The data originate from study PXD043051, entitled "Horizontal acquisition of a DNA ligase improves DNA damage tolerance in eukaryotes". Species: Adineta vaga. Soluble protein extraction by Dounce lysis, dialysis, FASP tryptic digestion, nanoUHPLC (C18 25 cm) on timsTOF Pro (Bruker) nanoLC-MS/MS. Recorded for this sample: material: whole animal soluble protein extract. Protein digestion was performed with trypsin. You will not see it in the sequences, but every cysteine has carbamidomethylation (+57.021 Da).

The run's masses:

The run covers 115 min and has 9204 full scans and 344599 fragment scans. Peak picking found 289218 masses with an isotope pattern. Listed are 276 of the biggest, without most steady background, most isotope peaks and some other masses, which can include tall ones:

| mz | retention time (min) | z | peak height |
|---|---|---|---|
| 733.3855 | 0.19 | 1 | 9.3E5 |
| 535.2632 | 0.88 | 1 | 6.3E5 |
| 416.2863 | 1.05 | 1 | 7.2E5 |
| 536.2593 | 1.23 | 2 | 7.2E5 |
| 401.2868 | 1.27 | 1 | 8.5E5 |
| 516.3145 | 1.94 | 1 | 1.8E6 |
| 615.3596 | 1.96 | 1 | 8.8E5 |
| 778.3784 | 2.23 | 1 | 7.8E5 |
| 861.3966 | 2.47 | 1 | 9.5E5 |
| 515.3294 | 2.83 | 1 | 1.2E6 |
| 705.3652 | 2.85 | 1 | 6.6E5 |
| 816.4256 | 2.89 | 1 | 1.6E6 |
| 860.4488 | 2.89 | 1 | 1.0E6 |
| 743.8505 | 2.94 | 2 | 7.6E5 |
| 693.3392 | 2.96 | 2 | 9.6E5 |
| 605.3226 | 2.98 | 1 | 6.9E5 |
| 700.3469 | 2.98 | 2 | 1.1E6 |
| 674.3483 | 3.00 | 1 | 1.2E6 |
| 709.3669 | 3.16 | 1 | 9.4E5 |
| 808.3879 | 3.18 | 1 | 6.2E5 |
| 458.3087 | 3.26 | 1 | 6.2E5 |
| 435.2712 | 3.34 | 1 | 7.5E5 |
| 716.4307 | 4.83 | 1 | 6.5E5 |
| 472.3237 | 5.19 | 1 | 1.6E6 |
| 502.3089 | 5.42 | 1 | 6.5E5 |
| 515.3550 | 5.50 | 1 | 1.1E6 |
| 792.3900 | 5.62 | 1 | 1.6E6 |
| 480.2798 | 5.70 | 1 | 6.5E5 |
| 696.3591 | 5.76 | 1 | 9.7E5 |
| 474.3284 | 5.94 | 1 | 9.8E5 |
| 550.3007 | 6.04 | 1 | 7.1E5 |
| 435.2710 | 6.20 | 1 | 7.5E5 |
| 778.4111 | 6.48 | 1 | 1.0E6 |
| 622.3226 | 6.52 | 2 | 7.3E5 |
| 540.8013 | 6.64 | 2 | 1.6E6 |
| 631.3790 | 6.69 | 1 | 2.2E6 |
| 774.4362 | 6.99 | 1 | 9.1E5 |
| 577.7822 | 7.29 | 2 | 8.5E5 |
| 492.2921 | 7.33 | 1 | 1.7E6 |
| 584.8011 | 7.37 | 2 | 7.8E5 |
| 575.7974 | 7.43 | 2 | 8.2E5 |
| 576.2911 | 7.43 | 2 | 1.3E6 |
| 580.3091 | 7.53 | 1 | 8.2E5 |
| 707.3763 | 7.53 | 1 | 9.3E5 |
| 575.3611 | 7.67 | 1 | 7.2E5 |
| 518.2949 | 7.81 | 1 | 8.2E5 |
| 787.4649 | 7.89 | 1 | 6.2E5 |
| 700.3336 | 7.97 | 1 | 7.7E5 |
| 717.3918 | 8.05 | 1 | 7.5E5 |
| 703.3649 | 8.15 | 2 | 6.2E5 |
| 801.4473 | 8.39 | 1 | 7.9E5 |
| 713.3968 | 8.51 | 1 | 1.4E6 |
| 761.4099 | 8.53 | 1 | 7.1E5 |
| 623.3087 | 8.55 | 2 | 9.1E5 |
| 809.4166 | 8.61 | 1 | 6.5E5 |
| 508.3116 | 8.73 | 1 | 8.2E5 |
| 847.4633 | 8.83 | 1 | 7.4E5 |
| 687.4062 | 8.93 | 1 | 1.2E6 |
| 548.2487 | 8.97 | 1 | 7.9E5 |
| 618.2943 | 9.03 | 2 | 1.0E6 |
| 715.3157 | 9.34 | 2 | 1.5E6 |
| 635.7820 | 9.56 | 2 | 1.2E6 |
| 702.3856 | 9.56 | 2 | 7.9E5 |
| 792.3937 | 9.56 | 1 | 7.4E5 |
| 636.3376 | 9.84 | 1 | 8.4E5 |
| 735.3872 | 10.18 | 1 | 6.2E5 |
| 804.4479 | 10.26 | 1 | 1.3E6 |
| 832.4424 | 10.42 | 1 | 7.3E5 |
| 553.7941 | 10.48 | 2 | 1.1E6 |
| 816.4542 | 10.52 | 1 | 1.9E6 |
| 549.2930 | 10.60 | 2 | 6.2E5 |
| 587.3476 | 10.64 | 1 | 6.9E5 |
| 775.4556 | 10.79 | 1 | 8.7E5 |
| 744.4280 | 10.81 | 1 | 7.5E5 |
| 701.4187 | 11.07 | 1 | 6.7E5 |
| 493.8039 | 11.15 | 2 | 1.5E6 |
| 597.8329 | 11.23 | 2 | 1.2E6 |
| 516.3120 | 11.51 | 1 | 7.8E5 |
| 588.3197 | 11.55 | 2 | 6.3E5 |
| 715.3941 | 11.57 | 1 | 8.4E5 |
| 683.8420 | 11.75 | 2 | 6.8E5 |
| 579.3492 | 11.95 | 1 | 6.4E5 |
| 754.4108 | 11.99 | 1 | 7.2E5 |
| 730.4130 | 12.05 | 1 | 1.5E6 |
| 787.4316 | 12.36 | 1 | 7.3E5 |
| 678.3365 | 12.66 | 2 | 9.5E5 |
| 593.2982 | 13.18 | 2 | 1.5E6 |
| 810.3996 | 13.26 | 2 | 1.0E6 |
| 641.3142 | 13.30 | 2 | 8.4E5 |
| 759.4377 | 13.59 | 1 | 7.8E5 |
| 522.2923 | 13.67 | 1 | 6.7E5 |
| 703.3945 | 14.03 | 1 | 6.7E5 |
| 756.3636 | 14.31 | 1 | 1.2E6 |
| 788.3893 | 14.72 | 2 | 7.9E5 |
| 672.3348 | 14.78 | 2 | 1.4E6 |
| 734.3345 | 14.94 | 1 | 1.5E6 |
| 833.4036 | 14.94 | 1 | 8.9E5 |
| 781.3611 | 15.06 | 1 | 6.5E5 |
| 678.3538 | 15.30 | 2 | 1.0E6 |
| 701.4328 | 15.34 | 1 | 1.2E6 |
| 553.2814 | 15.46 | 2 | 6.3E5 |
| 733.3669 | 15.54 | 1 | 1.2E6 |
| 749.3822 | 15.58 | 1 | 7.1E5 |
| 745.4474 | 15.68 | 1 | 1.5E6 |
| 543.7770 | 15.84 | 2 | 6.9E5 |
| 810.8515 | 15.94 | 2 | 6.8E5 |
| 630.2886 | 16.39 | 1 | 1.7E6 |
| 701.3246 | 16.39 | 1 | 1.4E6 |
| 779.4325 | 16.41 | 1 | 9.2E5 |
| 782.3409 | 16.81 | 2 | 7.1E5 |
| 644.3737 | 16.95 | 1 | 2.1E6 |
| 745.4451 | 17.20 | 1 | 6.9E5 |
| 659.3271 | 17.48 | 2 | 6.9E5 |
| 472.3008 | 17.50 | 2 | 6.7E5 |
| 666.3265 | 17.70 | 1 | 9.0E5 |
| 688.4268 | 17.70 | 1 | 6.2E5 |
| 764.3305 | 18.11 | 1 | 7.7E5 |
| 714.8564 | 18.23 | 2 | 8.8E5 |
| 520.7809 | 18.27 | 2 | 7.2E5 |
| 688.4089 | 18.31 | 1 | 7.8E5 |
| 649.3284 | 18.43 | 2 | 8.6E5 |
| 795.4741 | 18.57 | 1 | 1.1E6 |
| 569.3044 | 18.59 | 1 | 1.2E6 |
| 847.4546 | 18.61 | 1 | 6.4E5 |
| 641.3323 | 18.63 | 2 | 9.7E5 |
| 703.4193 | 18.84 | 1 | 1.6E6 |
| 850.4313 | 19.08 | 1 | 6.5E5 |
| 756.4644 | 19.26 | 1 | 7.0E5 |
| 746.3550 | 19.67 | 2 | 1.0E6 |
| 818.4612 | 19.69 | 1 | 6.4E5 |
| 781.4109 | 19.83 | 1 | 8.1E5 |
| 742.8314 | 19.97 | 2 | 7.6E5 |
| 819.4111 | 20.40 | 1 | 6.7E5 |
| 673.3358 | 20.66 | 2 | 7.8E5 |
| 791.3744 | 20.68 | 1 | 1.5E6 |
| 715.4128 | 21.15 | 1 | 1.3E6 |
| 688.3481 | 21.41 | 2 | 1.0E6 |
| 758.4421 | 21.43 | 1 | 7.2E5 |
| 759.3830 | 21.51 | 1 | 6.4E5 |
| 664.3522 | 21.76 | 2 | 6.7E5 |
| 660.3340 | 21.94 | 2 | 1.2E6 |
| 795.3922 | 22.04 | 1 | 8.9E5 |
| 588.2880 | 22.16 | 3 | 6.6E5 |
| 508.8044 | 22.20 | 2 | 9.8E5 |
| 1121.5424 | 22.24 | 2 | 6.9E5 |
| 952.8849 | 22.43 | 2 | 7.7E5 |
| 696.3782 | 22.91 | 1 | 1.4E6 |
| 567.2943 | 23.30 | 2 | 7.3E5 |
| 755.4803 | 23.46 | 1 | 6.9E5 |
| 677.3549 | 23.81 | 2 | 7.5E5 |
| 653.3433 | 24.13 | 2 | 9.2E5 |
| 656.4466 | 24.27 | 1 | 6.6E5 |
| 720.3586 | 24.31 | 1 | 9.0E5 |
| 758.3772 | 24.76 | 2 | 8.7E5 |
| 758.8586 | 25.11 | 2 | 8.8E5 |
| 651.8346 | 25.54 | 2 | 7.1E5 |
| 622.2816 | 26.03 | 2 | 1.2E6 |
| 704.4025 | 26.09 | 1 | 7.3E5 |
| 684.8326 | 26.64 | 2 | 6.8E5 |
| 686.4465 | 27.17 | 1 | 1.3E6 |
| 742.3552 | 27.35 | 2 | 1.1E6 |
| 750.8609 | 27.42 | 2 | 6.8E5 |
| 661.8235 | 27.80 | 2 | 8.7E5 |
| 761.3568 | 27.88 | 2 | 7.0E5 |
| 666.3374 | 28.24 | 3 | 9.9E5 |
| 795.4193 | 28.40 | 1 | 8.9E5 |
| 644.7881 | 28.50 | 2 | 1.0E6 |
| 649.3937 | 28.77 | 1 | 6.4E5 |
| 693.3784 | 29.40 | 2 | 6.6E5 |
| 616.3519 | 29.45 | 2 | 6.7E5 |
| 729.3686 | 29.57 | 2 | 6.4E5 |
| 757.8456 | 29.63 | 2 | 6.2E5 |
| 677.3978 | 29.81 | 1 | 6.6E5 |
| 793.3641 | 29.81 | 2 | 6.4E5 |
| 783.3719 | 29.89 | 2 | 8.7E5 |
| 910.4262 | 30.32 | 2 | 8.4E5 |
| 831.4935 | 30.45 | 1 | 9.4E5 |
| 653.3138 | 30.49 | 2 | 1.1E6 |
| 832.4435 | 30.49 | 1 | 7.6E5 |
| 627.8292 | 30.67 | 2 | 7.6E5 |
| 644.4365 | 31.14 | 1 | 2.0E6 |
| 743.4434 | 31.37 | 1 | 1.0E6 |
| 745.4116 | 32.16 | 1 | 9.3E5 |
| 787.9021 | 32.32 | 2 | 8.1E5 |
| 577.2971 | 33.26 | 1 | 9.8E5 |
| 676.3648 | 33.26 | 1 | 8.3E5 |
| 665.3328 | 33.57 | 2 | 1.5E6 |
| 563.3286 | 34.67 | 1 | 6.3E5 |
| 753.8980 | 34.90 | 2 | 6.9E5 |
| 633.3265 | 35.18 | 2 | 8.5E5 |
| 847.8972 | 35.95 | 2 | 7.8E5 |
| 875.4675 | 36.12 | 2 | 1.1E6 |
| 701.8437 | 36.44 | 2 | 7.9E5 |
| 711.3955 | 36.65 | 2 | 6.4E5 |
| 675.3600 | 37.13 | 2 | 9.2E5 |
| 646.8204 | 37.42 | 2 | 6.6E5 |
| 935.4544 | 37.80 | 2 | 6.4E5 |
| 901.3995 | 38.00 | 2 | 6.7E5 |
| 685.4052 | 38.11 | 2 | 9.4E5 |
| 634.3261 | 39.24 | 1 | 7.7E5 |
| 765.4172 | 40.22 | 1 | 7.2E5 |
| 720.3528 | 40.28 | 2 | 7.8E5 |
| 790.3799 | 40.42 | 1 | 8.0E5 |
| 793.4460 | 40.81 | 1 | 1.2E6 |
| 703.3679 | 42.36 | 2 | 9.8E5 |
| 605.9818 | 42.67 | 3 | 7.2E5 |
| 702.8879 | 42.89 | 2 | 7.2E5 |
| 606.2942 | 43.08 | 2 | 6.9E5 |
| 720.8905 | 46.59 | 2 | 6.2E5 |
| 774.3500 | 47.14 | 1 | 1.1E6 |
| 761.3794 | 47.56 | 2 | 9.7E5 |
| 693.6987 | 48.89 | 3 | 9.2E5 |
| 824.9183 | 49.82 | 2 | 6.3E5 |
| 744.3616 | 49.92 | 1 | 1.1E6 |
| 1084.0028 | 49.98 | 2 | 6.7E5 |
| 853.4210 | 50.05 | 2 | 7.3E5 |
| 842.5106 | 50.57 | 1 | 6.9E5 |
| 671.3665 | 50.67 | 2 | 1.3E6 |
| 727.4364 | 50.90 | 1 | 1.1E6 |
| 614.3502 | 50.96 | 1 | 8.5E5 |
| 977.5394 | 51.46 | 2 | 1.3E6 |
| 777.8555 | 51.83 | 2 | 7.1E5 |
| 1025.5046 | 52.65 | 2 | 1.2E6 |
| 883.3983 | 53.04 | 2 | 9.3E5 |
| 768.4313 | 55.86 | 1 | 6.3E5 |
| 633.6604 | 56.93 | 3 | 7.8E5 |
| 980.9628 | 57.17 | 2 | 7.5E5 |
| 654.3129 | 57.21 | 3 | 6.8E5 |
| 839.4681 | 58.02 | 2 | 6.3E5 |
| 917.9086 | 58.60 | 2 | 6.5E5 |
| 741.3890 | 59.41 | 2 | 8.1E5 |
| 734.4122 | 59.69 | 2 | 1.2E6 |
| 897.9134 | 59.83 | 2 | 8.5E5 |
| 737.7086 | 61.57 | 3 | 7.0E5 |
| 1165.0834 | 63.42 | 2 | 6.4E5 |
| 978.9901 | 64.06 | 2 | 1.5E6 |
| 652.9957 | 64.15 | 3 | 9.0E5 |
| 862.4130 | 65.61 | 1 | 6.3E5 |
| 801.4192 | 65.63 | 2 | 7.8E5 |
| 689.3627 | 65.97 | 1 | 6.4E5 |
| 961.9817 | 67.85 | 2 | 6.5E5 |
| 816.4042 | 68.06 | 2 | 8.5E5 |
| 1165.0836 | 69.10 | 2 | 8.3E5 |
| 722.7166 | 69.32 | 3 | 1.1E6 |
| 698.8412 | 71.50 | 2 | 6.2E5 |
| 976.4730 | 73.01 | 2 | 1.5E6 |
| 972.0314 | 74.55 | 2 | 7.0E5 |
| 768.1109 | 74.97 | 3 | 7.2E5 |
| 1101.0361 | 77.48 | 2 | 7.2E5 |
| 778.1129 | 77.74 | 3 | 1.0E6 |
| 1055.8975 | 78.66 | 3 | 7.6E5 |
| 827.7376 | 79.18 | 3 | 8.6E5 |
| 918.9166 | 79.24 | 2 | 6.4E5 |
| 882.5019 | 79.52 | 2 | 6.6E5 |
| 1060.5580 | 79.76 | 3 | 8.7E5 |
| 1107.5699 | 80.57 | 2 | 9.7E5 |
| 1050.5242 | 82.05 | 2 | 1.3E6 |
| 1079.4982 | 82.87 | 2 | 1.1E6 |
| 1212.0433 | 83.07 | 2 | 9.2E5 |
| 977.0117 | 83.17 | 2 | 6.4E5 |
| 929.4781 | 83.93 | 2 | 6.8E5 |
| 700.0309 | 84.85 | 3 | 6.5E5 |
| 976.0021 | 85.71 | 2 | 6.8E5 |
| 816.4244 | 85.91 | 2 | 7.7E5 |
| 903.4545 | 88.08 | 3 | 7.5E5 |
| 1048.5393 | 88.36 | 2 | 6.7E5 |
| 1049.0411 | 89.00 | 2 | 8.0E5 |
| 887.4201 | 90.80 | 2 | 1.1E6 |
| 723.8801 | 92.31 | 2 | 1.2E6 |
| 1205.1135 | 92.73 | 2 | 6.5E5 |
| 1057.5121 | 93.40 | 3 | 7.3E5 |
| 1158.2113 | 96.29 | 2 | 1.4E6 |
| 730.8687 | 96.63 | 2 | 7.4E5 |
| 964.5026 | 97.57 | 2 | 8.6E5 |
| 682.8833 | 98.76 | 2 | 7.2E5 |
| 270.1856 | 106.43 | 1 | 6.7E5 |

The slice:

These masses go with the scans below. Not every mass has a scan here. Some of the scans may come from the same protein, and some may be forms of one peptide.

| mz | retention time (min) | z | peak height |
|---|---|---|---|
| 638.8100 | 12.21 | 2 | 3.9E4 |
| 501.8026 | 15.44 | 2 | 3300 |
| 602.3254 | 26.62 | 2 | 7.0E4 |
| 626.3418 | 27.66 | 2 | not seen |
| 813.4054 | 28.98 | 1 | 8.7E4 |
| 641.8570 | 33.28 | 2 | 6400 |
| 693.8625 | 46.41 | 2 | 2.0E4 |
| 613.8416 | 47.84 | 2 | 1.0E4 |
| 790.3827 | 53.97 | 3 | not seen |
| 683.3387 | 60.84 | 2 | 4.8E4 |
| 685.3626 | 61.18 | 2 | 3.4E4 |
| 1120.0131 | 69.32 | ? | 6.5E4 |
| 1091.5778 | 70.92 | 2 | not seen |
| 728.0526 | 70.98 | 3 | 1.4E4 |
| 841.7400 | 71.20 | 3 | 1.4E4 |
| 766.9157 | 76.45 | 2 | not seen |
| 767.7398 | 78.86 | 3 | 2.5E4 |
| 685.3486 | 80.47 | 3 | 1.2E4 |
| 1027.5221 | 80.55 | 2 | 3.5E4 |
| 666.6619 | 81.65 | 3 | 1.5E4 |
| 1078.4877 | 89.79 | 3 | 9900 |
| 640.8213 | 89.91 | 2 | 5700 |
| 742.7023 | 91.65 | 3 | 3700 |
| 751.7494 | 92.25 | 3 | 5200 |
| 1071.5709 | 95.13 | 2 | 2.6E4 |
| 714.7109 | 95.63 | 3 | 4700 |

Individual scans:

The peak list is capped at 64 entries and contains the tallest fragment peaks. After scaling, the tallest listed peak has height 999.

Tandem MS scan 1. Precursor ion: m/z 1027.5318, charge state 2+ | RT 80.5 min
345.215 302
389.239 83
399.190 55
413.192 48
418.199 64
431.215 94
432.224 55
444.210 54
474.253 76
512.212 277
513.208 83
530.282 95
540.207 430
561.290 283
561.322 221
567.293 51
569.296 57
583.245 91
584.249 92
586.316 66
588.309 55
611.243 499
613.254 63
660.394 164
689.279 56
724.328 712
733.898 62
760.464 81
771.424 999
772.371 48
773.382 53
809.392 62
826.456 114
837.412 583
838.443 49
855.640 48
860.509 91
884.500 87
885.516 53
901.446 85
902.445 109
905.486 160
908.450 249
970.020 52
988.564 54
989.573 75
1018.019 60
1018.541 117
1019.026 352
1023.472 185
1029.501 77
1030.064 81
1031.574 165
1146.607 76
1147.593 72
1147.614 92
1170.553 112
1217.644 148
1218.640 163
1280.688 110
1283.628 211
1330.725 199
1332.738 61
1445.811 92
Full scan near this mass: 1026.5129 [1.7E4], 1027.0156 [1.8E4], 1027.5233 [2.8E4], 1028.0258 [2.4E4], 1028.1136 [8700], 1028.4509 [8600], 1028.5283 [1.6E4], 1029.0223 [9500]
Possible identities:
1. DATEHAVLADFIPISEPTK, probability 0.99
Protein: Alpha-mannosidase (EDS130_LOCUS3203, A0A813QL36, Adineta ricciae)
Peak assignments: 345.215 y3+; 474.253 y4+; 561.290 y5+; 771.424 y7+; 884.500 y8+; 1031.574 y9+; 1146.607 y10+; 1217.644 y11+; 1330.725 y12+; 970.020 y18++; 724.328 b7+; 837.412 b8+; 908.450 b9+; 1023.472 b10+; 1170.553 b11+; 1283.628 b12+; 1019.026 parent-NH3++; 1147.614 y10+ M+1; 1218.640 y11+ M+1
Likely co-fragmented peptide: LSTEVGWQYQTVVATLEK, 2+, precursor 1026.54. Ions: 389.239 y3+; 431.215 b4+; 530.282 b5+; 561.322 y5+; 660.394 y6+; 773.382 b7+; 860.509 y8+; 901.446 b8+; 988.564 y9+

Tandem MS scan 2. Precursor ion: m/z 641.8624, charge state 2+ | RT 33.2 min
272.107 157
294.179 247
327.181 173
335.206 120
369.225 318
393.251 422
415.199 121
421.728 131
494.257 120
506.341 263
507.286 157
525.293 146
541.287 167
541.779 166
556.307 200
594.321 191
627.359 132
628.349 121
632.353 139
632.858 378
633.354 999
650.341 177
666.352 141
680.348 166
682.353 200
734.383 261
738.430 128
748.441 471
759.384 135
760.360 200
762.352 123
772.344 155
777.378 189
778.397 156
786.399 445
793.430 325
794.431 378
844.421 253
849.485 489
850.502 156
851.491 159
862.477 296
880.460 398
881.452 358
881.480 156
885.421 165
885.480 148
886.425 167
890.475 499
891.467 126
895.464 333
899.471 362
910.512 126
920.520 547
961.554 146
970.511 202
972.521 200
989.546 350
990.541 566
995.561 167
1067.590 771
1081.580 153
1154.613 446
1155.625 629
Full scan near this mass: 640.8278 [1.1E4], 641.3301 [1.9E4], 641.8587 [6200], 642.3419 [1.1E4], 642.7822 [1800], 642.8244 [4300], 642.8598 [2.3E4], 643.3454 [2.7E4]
Possible identities:
1. KSFATNQLVFK, probability 0.99
Protein: Alpha-mannosidase (EDS130_LOCUS3203, A0A813QL36, Adineta ricciae)
Peak assignments: 294.179 y2+; 393.251 y3+; 506.341 y4+; 748.441 y6+; 849.485 y7+; 920.520 y8+; 1067.590 y9+; 1154.613 y10+; 890.475 b8+; 989.546 b9+; 525.293 y9-H2O++; 759.384 b7-H2O+; 760.360 b7-NH3+; 972.521 b9-NH3+; 335.206 a3+; 862.477 a8+; 961.554 a9+; 632.858 parent-H2O++; 633.354 parent-NH3++; 1155.625 y10+ M+1

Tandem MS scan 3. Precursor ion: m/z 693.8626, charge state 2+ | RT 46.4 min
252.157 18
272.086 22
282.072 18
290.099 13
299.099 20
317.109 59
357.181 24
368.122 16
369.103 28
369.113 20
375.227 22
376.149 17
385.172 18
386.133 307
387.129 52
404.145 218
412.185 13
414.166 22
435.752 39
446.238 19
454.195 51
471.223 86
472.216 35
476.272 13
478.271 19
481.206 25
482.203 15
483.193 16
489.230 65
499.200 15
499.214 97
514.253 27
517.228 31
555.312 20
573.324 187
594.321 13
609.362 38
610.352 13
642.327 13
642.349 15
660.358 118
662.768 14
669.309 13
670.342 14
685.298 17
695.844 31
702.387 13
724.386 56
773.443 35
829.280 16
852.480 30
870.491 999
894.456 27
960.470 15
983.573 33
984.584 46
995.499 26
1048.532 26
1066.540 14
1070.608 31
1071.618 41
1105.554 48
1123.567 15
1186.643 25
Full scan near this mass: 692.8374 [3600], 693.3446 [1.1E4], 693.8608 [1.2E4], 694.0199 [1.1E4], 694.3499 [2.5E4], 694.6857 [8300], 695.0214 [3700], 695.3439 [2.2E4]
Possible identities:
1. NSDTVPLSPTLDK, probability 0.99
Protein: Serine/threonine-protein phosphatase 2A activator (BJG266_LOCUS3145, A0A814XYN9, Adineta steineri)
Peak assignments: 375.227 y3+; 476.272 y4+; 573.324 y5+; 660.358 y6+; 773.443 y7+; 870.491 y8+; 435.752 y8++; 1070.608 y10+; 317.109 b3+; 517.228 b5+; 555.312 y5-H2O+; 642.349 y6-H2O+; 852.480 y8-H2O+; 299.099 b3-H2O+; 499.214 b5-H2O+; 489.230 a5+; 609.362 int(PLSPTL); 1071.618 y10+ M+1

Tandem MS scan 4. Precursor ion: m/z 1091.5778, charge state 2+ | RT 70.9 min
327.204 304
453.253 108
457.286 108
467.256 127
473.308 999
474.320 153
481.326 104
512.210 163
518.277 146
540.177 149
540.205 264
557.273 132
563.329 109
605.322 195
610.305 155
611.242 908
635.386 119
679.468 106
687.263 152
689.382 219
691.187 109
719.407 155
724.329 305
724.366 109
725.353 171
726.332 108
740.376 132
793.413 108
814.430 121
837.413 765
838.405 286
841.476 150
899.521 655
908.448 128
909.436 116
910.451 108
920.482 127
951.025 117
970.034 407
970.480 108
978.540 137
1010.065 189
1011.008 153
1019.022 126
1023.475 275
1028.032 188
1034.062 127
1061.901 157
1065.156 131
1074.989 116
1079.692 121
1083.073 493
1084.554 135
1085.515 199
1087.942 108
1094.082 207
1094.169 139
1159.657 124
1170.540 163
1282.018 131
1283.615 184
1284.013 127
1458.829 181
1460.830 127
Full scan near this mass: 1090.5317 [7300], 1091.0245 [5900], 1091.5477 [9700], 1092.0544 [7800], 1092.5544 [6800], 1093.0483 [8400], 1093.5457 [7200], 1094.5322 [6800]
Compared with scan 1, this peptide measures about 128.09 Da heavier. Recurring here: scan 1's b7+, b8+, b9+, b10+, b11+ and b12+. Moved by the same mass: that scan's y3+ to 473.308 (y4+ here), y5+ to 689.382 (y6+ here), y7+ to 899.521 (y8+ here), y9+ to 1159.657 (y10+ here), y12+ to 1458.829 (y13+ here).
Possible identities:
1. DATEHAVLADFIPISEPTKK, probability 0.90
Protein: Alpha-mannosidase (EDS130_LOCUS3203, A0A813QL36, Adineta ricciae)
Peak assignments: 473.308 y4+; 689.382 y6+; 899.521 y8+; 1159.657 y10+; 1458.829 y13+; 1034.062 y19++; 724.329 b7+; 837.413 b8+; 908.448 b9+; 1023.475 b10+; 1170.540 b11+; 1283.615 b12+; 1083.073 parent-NH3++; 327.204 int(PTK)

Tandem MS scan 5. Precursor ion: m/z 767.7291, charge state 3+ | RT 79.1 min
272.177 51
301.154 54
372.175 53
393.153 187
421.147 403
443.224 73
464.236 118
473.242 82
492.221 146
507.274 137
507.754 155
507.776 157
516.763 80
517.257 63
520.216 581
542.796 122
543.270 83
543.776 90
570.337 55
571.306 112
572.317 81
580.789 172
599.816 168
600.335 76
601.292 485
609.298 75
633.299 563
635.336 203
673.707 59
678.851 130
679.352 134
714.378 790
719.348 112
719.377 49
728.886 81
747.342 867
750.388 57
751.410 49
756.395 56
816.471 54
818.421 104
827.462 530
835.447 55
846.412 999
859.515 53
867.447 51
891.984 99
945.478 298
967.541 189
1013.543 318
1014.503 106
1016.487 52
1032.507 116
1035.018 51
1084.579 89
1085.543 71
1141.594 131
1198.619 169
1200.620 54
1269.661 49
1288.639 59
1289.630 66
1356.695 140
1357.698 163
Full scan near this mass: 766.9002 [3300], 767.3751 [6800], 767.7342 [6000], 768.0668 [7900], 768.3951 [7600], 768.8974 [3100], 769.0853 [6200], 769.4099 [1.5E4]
Possible identities: no reliable match

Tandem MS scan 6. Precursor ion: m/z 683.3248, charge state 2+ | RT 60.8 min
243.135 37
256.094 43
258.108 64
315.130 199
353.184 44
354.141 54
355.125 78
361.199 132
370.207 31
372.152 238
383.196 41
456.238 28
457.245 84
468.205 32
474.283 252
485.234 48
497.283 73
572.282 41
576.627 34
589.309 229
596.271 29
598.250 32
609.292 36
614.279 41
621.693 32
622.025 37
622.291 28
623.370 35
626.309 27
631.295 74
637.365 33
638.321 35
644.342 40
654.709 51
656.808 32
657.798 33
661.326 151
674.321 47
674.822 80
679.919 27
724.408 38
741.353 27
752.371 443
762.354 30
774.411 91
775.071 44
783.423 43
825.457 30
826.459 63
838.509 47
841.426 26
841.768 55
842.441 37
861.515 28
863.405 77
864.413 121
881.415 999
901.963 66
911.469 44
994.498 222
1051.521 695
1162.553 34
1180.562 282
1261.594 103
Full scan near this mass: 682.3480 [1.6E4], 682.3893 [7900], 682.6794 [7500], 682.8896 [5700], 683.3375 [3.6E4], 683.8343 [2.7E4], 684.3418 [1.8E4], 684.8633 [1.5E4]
Possible identities:
1. NAEGIEYDLWR, probability 0.99
Protein: Transthyretin/hydroxyisourate hydrolase domain-containing protein (JYZ213_LOCUS35408, A0A818VIZ9, Adineta steineri)
Peak assignments: 361.199 y2+; 474.283 y3+; 589.309 y4+; 752.371 y5+; 881.415 y6+; 994.498 y7+; 1051.521 y8+; 1180.562 y9+; 626.309 y10++; 315.130 b3+; 372.152 b4+; 485.234 b5+; 614.279 b6+; 572.282 y4-NH3+; 863.405 y6-H2O+; 1162.553 y9-H2O+; 354.141 b4-H2O+; 355.125 b4-NH3+; 468.205 b5-NH3+; 596.271 b6-H2O+; 674.321 parent-H2O++; 243.135 int(IE); 258.108 int(AEG)

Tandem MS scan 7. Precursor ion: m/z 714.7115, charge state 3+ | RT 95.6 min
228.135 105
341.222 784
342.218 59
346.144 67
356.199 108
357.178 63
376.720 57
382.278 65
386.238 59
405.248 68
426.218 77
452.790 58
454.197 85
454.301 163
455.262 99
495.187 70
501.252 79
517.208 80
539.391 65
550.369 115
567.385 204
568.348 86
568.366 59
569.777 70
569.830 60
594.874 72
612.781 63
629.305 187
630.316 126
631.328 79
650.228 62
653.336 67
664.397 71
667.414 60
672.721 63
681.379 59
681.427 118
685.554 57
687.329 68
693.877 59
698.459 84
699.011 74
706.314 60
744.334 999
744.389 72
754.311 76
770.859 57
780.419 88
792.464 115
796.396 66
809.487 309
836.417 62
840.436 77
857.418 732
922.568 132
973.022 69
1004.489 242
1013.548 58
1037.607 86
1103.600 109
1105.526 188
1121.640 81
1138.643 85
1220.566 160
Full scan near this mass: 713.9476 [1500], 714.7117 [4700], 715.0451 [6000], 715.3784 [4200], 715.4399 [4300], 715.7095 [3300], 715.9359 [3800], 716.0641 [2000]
Possible identities: unidentified

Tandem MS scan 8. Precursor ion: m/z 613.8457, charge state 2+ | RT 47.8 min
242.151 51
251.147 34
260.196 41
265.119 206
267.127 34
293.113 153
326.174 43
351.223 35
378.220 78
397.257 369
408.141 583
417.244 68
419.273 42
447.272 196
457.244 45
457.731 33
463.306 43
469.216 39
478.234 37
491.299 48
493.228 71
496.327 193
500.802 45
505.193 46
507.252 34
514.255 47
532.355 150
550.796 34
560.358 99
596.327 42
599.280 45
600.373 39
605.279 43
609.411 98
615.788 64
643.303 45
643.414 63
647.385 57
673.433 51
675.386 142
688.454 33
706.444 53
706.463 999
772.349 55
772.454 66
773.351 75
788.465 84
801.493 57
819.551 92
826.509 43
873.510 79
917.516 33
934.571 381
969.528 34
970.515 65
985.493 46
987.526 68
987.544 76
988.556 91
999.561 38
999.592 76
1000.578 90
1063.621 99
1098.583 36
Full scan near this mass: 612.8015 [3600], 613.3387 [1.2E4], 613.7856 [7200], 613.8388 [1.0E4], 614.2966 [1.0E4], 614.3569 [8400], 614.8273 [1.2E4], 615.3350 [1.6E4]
Possible identities:
1. YEDLPIVHIK, probability 0.99
Protein: ER membrane protein complex subunit 4 (EDS130_LOCUS13369, A0A814EM17, Adineta ricciae)
Peak assignments: 260.196 y2+; 397.257 y3+; 496.327 y4+; 609.411 y5+; 706.463 y6+; 819.551 y7+; 934.571 y8+; 1063.621 y9+; 293.113 b2+; 408.141 b3+; 265.119 a2+; 326.174 int(DLP); 447.272 int(PIVH); 463.306 int(IVHI); 560.358 int(PIVHI)

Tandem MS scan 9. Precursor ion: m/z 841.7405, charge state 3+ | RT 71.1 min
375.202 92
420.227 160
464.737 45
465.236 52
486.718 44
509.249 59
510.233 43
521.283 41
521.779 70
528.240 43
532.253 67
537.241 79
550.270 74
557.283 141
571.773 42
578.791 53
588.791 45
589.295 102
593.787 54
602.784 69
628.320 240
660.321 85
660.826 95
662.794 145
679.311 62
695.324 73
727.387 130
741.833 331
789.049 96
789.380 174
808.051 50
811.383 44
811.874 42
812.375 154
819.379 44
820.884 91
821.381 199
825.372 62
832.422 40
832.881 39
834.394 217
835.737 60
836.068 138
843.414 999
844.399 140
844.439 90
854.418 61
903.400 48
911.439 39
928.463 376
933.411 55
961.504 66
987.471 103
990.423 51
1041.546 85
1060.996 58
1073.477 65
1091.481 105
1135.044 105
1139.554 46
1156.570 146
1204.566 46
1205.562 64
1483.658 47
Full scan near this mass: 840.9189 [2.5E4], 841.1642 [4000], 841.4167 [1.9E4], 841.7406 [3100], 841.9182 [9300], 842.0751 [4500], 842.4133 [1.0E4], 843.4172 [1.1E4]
Possible identities:
1. TGPFFEHSSTLYDISNVAHWSK, probability 0.99
Protein: Serine/threonine-protein phosphatase 2A activator (BJG266_LOCUS3145, A0A814XYN9, Adineta steineri)
Peak assignments: 420.227 y3+; 557.283 y4+; 628.320 y5+; 727.387 y6+; 928.463 y8+; 464.737 y8++; 1041.546 y9+; 521.283 y9++; 1156.570 y10+; 578.791 y10++; 660.321 y11++; 854.418 y15++; 987.471 y17++; 1060.996 y18++; 789.049 y20+++; 808.051 y21+++; 550.270 b5+; 679.311 b6+; 903.400 b8+; 990.423 b9+; 1091.481 b10+; 1204.566 b11+; 602.784 b11++; 741.833 b13++; 911.439 y8-NH3+; 1139.554 y10-NH3+; 532.253 b5-H2O+; 486.718 b9-H2O++; 1073.477 b10-H2O+; 537.241 b10-H2O++; 593.787 b11-H2O++; 832.881 b15-H2O++; 835.737 parent-H2O+++; 836.068 parent-NH3+++; 465.236 int(STLY); 660.826 y11++ M+1; 789.380 y20+++ M+1; 1205.562 b11+ M+1

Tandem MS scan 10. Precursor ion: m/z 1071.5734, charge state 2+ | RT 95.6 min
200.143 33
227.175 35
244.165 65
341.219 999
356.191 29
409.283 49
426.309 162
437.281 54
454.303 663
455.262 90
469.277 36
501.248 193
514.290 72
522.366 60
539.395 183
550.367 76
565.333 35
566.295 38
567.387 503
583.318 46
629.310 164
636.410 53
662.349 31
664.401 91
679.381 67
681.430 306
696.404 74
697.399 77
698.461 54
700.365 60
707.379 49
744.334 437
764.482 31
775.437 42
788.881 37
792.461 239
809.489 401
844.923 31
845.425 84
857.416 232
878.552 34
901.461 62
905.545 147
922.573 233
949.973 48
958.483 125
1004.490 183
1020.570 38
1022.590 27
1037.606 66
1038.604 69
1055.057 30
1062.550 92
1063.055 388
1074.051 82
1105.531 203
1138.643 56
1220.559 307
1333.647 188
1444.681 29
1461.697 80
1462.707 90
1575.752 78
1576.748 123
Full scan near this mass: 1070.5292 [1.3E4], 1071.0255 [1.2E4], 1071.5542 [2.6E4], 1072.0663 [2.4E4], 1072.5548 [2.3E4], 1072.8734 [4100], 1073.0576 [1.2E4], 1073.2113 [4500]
Possible identities: unidentified

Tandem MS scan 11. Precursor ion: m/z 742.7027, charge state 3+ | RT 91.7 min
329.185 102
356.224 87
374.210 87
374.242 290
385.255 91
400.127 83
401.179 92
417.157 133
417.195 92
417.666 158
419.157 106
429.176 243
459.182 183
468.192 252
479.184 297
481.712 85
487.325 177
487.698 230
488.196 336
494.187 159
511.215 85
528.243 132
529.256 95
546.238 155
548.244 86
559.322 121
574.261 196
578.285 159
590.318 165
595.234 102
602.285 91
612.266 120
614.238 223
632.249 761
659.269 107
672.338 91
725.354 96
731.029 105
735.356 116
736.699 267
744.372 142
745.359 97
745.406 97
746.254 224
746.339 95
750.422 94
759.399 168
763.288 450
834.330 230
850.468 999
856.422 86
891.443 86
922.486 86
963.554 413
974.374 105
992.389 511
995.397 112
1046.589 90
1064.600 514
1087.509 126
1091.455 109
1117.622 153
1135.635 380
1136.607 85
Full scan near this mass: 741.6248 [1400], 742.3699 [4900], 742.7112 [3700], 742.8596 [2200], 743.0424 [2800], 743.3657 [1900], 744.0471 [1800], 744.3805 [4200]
Possible identities: not identified

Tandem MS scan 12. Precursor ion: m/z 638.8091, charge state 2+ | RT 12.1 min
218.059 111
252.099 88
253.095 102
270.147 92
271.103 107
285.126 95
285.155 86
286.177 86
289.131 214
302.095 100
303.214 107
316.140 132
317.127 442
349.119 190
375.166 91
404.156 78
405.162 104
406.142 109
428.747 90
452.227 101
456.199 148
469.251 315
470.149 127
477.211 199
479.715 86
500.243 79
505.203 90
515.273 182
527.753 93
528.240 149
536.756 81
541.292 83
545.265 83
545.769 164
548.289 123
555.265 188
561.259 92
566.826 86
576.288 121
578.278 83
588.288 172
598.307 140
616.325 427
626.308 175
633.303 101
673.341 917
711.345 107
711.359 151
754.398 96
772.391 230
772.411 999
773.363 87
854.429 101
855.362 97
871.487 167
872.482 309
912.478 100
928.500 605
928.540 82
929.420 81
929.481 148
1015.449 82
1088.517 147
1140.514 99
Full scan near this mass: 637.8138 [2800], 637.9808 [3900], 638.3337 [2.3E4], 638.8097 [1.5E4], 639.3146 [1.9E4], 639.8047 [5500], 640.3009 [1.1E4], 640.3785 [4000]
Possible identities:
1. TSCGVVGFHNAK, probability 0.99
Protein: ER membrane protein complex subunit 4 (EDS130_LOCUS13369, A0A814EM17, Adineta ricciae)
Peak assignments: 469.251 y4+; 616.325 y5+; 673.341 y6+; 772.411 y7+; 871.487 y8+; 928.500 y9+; 1088.517 y10+; 588.288 y11++; 349.119 b3+; 406.142 b4+; 505.203 b5+; 452.227 y4-NH3+; 477.211 a5+; 317.127 int(CGV); 456.199 int(GFHN)

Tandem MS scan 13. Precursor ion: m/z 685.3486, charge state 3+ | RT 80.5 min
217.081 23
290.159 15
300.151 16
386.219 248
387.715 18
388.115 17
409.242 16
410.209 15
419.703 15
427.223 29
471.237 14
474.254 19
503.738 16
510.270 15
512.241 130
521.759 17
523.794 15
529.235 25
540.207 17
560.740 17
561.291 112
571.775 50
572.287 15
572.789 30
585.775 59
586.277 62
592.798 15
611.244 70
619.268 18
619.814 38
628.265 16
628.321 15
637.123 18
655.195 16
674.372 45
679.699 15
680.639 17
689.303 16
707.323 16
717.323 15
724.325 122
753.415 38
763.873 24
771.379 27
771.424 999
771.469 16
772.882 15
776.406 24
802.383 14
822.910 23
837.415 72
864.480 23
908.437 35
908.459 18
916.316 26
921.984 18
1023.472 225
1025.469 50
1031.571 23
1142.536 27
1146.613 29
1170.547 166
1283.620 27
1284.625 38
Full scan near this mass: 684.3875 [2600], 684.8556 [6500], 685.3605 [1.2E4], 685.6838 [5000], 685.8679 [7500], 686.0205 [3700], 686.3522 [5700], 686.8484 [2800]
The same neutral mass as scan 1, at another charge and at about the same time. Shared peaks include scan 1's b10+, b11+, b12+, y4+, y5+, y7+, y9+ and y10+.
Possible identities:
1. DATEHAVLADFIPISEPTK, probability 0.90
Protein: Alpha-mannosidase (EDS130_LOCUS3203, A0A813QL36, Adineta ricciae)
Peak assignments: 474.254 y4+; 561.291 y5+; 674.372 y6+; 771.424 y7+; 386.219 y7++; 1031.571 y9+; 1146.613 y10+; 724.325 b7+; 837.415 b8+; 908.437 b9+; 1023.472 b10+; 512.241 b10++; 1170.547 b11+; 585.775 b11++; 1283.620 b12+; 753.415 y7-H2O+; 410.209 b8-H2O++; 217.081 int(SE); 586.277 b11++ M+1; 1284.625 b12+ M+1

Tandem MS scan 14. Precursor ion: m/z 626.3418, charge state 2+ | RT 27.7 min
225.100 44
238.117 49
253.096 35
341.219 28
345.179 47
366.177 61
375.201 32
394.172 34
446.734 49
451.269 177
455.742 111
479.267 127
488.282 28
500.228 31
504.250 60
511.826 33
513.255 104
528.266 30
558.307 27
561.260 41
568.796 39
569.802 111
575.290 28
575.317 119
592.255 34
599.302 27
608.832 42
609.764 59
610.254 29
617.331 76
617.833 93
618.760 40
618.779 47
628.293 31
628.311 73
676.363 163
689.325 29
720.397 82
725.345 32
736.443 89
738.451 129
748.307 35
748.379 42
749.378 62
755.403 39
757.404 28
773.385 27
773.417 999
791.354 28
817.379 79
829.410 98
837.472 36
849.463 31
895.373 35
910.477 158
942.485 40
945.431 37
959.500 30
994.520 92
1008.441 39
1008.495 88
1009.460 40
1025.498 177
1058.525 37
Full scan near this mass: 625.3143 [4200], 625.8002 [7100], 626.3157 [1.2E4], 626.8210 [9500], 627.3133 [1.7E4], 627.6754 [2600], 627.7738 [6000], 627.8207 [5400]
Possible identities:
1. ILDHPTSLEAR, probability 0.99
Protein: Uncharacterized protein (EDS130_LOCUS23329, A0A814TTW8, Adineta ricciae)
Peak assignments: 375.201 y3+; 488.282 y4+; 575.317 y5+; 676.363 y6+; 773.417 y7+; 910.477 y8+; 455.742 y8++; 1025.498 y9+; 513.255 y9++; 569.802 y10++; 479.267 b4+; 755.403 y7-H2O+; 446.734 y8-H2O++; 504.250 y9-H2O++; 558.307 b5-H2O+; 451.269 a4+; 617.331 parent-H2O++; 617.833 parent-NH3++; 366.177 int(LDH); 528.266 int(PTSLE); 599.302 int(PTSLEA)

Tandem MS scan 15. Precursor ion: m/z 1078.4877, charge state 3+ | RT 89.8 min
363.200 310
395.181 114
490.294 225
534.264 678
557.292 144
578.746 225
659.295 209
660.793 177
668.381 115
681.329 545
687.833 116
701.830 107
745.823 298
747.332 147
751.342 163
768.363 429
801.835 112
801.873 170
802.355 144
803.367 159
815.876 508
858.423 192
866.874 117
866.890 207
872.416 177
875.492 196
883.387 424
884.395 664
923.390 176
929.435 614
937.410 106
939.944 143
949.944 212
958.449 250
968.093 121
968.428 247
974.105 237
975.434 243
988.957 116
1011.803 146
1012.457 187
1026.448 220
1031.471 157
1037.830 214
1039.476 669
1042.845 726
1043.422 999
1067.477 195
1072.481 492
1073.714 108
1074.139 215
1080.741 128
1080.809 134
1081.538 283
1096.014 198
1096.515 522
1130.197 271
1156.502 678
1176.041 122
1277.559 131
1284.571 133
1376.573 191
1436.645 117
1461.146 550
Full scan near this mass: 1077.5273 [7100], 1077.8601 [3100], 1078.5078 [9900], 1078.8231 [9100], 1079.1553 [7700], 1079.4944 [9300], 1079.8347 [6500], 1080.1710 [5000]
Possible identities: not identified

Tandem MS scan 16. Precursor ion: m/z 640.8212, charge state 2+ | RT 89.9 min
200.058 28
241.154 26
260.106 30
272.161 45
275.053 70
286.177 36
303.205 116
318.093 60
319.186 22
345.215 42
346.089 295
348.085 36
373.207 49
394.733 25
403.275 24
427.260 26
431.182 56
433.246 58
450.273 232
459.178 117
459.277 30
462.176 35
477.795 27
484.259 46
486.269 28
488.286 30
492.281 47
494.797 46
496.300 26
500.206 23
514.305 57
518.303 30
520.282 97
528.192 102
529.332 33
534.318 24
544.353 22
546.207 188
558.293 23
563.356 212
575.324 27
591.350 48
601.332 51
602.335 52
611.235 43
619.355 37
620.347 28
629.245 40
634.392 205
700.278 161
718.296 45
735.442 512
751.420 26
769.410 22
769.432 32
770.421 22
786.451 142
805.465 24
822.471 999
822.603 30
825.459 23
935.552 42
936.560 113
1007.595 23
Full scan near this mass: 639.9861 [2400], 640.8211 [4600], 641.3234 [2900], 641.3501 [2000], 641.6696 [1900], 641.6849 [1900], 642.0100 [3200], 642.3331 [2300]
Possible identities: unassigned

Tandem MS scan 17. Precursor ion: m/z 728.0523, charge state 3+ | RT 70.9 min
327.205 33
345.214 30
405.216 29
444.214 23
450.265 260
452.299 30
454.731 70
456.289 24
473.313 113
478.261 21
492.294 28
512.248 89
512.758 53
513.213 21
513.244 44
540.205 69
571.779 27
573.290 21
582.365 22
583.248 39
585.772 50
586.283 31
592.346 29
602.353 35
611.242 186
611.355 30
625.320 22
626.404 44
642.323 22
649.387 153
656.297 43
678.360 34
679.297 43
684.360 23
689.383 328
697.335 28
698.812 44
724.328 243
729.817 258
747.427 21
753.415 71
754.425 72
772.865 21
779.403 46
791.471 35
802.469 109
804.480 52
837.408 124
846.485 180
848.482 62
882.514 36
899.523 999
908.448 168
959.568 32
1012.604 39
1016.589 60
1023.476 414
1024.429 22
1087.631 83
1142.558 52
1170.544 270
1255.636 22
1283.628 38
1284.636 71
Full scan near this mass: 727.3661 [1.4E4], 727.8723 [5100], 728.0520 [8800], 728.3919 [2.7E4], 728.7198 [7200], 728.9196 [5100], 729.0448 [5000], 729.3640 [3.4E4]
Same neutral mass as scan 4, at another charge and at about the same time. Shared peaks include that scan's b8+, b9+, b10+, b11+, b12+, y4+, y6+ and y8+.
Possible identities:
1. DATEHAVLADFIPISEPTKK, probability 0.99
Protein: Alpha-mannosidase (EDS130_LOCUS3203, A0A813QL36, Adineta ricciae)
Peak assignments: 473.313 y4+; 602.353 y5+; 689.383 y6+; 802.469 y7+; 899.523 y8+; 450.265 y8++; 1012.604 y9+; 724.328 b7+; 837.408 b8+; 908.448 b9+; 454.731 b9++; 1023.476 b10+; 512.248 b10++; 1170.544 b11+; 585.772 b11++; 1283.628 b12+; 642.323 b12++; 1142.558 a11+; 1255.636 a12+; 327.205 int(PTK); 625.320 int(PISEPT)
Likely co-fragmented peptide: GTPIAGLGYGLPIAR, 2+, precursor 728.42. Ions: 626.404 y6+; 846.485 y8+; 959.568 y9+; 1016.589 y10+; 1087.631 y11+

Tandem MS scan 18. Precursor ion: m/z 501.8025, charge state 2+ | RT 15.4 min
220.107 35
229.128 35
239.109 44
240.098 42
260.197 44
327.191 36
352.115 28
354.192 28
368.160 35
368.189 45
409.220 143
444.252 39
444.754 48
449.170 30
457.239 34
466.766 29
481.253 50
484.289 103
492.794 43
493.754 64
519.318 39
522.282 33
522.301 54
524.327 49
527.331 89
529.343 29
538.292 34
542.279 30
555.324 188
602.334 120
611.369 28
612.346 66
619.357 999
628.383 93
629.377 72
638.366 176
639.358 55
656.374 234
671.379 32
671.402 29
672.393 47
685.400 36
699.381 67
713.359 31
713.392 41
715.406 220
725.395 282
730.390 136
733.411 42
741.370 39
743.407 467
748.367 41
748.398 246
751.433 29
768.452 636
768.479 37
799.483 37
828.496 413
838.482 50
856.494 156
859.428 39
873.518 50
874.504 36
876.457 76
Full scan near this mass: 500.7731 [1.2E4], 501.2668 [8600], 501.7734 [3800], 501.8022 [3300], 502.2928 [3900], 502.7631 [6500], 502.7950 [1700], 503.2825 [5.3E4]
Possible identities:
1. LRDVATSLK, probability 0.99
Protein: BLOC-1-related complex subunit 5 (BJG266_LOCUS16153, A0A815NID2, Adineta steineri)
Peak assignments: 260.197 y2+; 519.318 y5+; 733.411 y7+; 484.289 b4+; 555.324 b5+; 656.374 b6+; 743.407 b7+; 856.494 b8+; 715.406 y7-H2O+; 368.189 b3-NH3+; 638.366 b6-H2O+; 725.395 b7-H2O+; 838.482 b8-H2O+; 527.331 a5+; 628.383 a6+; 828.496 a8+; 492.794 parent-H2O++

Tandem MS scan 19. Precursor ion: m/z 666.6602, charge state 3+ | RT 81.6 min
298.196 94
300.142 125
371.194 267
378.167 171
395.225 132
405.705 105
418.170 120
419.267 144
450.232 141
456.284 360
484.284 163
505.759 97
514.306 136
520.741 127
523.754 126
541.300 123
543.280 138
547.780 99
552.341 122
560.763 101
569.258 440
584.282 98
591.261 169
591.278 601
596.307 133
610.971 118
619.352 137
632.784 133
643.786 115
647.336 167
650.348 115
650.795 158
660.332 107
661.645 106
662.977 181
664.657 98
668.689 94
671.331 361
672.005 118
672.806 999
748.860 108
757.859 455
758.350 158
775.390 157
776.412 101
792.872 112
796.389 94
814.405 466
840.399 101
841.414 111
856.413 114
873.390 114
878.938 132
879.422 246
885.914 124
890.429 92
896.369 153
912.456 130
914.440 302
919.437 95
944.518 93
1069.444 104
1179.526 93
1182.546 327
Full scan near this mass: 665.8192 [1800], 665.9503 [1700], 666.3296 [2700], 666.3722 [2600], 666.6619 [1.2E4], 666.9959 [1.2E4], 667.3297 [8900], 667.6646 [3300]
Possible identities: unassigned

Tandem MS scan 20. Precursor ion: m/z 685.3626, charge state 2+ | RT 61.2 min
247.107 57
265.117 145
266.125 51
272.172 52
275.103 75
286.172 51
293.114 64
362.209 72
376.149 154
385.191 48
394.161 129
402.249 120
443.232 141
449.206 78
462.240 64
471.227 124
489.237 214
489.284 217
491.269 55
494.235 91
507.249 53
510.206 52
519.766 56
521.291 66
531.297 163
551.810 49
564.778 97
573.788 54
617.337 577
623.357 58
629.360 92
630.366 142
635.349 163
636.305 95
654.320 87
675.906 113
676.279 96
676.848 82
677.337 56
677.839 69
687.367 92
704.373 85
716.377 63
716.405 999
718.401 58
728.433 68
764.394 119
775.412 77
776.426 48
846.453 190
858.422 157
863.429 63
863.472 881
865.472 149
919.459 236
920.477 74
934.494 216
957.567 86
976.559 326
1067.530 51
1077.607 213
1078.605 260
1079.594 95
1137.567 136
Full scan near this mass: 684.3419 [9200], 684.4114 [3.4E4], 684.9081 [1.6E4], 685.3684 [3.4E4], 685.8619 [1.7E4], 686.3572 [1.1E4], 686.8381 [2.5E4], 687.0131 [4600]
Possible identities:
1. EYTLFVQSLNR, probability 0.99
Protein: Serine/threonine-protein phosphatase 2A activator (BJG266_LOCUS3145, A0A814XYN9, Adineta steineri)
Peak assignments: 402.249 y3+; 489.284 y4+; 617.337 y5+; 716.405 y6+; 863.472 y7+; 976.559 y8+; 1077.607 y9+; 293.114 b2+; 394.161 b3+; 507.249 b4+; 654.320 b5+; 846.453 y7-NH3+; 275.103 b2-H2O+; 376.149 b3-H2O+; 489.237 b4-H2O+; 636.305 b5-H2O+; 863.429 b7-H2O+; 265.117 a2+; 676.848 parent-NH3++; 362.209 int(TLF); 1078.605 y9+ M+1

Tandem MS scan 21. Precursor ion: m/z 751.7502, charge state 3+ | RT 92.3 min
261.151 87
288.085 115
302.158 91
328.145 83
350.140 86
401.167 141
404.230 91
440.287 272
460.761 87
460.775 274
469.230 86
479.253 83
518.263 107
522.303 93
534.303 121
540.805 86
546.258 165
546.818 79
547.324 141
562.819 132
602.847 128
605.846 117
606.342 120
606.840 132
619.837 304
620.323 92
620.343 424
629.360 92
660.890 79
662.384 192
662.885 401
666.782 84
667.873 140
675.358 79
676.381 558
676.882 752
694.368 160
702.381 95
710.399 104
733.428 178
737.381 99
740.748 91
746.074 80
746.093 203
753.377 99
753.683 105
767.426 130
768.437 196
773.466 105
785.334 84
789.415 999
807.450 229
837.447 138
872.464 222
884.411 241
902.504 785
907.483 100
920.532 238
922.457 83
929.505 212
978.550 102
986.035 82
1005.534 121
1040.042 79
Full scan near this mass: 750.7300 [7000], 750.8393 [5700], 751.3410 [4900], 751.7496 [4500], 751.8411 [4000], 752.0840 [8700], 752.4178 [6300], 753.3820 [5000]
Possible identities:
1. FPIAQHILFGNLISFDPVPK, probability 0.99
Protein: Serine/threonine-protein phosphatase 2A activator (BJG266_LOCUS3145, A0A814XYN9, Adineta steineri)
Peak assignments: 440.287 y4+; 702.381 y6+; 789.415 y7+; 902.504 y8+; 694.368 b6+; 807.450 b7+; 404.230 b7++; 920.532 b8+; 460.775 b8++; 534.303 b9++; 562.819 b10++; 619.837 b11++; 676.381 b12++; 907.483 b16++; 1005.534 b18++; 667.873 b12-NH3++; 767.426 b14-H2O++; 746.074 parent-NH3+++; 620.343 b11++ M+1; 676.882 b12++ M+1

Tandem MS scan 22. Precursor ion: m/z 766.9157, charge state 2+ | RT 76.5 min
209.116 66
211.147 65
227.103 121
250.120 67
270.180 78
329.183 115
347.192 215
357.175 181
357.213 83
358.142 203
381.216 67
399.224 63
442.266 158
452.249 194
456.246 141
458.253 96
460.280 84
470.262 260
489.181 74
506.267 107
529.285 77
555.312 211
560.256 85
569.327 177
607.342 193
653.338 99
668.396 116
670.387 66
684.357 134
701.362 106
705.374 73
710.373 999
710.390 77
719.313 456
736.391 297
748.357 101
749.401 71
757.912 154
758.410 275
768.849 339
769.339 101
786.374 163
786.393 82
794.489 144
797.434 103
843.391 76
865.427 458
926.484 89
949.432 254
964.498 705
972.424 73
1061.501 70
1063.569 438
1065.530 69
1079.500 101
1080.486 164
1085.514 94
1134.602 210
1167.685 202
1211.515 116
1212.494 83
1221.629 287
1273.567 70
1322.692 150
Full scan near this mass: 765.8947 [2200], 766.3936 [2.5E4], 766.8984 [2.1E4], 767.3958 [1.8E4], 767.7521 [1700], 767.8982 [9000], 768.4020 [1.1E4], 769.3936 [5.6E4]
Possible identities: no peptide assigned

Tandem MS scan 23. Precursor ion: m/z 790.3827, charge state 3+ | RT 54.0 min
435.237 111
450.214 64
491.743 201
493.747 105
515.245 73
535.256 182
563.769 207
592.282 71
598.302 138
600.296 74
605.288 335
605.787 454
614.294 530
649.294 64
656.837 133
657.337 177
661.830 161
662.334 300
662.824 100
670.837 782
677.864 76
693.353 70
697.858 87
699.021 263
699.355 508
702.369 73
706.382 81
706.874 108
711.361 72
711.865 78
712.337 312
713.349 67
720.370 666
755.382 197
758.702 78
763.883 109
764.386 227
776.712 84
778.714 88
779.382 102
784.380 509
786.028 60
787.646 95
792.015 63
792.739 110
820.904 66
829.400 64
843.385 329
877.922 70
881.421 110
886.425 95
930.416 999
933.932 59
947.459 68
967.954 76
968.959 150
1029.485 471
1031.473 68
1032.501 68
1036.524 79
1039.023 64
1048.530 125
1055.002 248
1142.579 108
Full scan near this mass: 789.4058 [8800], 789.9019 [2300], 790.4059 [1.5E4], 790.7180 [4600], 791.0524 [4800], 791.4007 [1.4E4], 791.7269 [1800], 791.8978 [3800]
Possible identities:
1. FLDDRPHTSGTLVSMNYYPR, probability 0.99
Protein: 28S ribosomal protein S33, mitochondrial (XAT740_LOCUS6476, A0A813XIH6, Adineta ricciae)
Peak assignments: 435.237 y3+; 598.302 y4+; 712.337 y5+; 843.385 y6+; 930.416 y7+; 1029.485 y8+; 515.245 y8++; 1142.579 y9+; 1055.002 y18++; 881.421 b7+; 491.743 b8++; 535.256 b9++; 563.769 b10++; 614.294 b11++; 670.837 b12++; 720.370 b13++; 763.883 b14++; 829.400 b15++; 886.425 b16++; 967.954 b17++; 605.288 b11-H2O++; 605.787 b11-NH3++; 661.830 b12-H2O++; 711.361 b13-H2O++; 711.865 b13-NH3++; 755.382 b14-NH3++; 820.904 b15-NH3++; 877.922 b16-NH3++; 784.380 parent-H2O+++

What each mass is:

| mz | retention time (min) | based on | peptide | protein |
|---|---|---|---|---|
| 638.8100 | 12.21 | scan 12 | TSCGVVGFHNAK | ER membrane protein complex subunit 4 (A0A814EM17) |
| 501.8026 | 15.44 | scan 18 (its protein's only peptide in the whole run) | LRDVATSLK | BLOC-1-related complex subunit 5 (A0A815NID2) (rests on one peptide) |
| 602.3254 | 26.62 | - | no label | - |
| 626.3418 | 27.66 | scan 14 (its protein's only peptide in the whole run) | ILDHPTSLEAR | Uncharacterized protein (A0A814TTW8) (rests on one peptide) |
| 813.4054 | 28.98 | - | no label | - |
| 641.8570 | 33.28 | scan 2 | KSFATNQLVFK | Alpha-mannosidase (A0A813QL36) |
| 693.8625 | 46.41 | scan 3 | NSDTVPLSPTLDK | Serine/threonine-protein phosphatase 2A activator (A0A814XYN9) |
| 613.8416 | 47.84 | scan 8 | YEDLPIVHIK | ER membrane protein complex subunit 4 (A0A814EM17) |
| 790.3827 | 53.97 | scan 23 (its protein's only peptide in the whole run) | FLDDRPHTSGTLVSMNYYPR | 28S ribosomal protein S33, mitochondrial (A0A813XIH6) (rests on one peptide) |
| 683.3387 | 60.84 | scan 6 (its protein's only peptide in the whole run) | NAEGIEYDLWR | Transthyretin/hydroxyisourate hydrolase domain-containing protein (A0A818VIZ9) (rests on one peptide) |
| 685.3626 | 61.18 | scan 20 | EYTLFVQSLNR | Serine/threonine-protein phosphatase 2A activator (A0A814XYN9) |
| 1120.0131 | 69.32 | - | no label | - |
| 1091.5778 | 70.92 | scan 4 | DATEHAVLADFIPISEPTKK | Alpha-mannosidase (A0A813QL36) |
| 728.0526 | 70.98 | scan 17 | DATEHAVLADFIPISEPTKK | Alpha-mannosidase (A0A813QL36) |
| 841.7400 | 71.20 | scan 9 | TGPFFEHSSTLYDISNVAHWSK | Serine/threonine-protein phosphatase 2A activator (A0A814XYN9) |
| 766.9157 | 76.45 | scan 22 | no label | - |
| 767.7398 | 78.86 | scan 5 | no label | - |
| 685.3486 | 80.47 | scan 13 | DATEHAVLADFIPISEPTK | Alpha-mannosidase (A0A813QL36) |
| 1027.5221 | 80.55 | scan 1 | DATEHAVLADFIPISEPTK | Alpha-mannosidase (A0A813QL36) |
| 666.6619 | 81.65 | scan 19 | no label | - |
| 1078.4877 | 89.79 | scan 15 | no label | - |
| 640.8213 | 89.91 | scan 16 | no label | - |
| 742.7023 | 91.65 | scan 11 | no label | - |
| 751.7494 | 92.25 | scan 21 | FPIAQHILFGNLISFDPVPK | Serine/threonine-protein phosphatase 2A activator (A0A814XYN9) |
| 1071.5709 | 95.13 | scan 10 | no label | - |
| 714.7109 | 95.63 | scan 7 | no label | - |

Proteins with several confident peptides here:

- Scans 1, 2, 4, 13 and 17: 3 peptides of Alpha-mannosidase (EDS130_LOCUS3203, A0A813QL36, Adineta ricciae). These scans cover residues 737-756 and 761-771 of its 1211 residues.
- Scans 3, 9, 20 and 21: 4 peptides of Serine/threonine-protein phosphatase 2A activator (BJG266_LOCUS3145, A0A814XYN9, Adineta steineri). These scans cover residues 37-47, 54-66, 254-275 and 292-311 of its 327 residues.
- Scans 8 and 12: 2 peptides of ER membrane protein complex subunit 4 (EDS130_LOCUS13369, A0A814EM17, Adineta ricciae). These scans cover residues 618-627 and 648-659 of its 939 residues.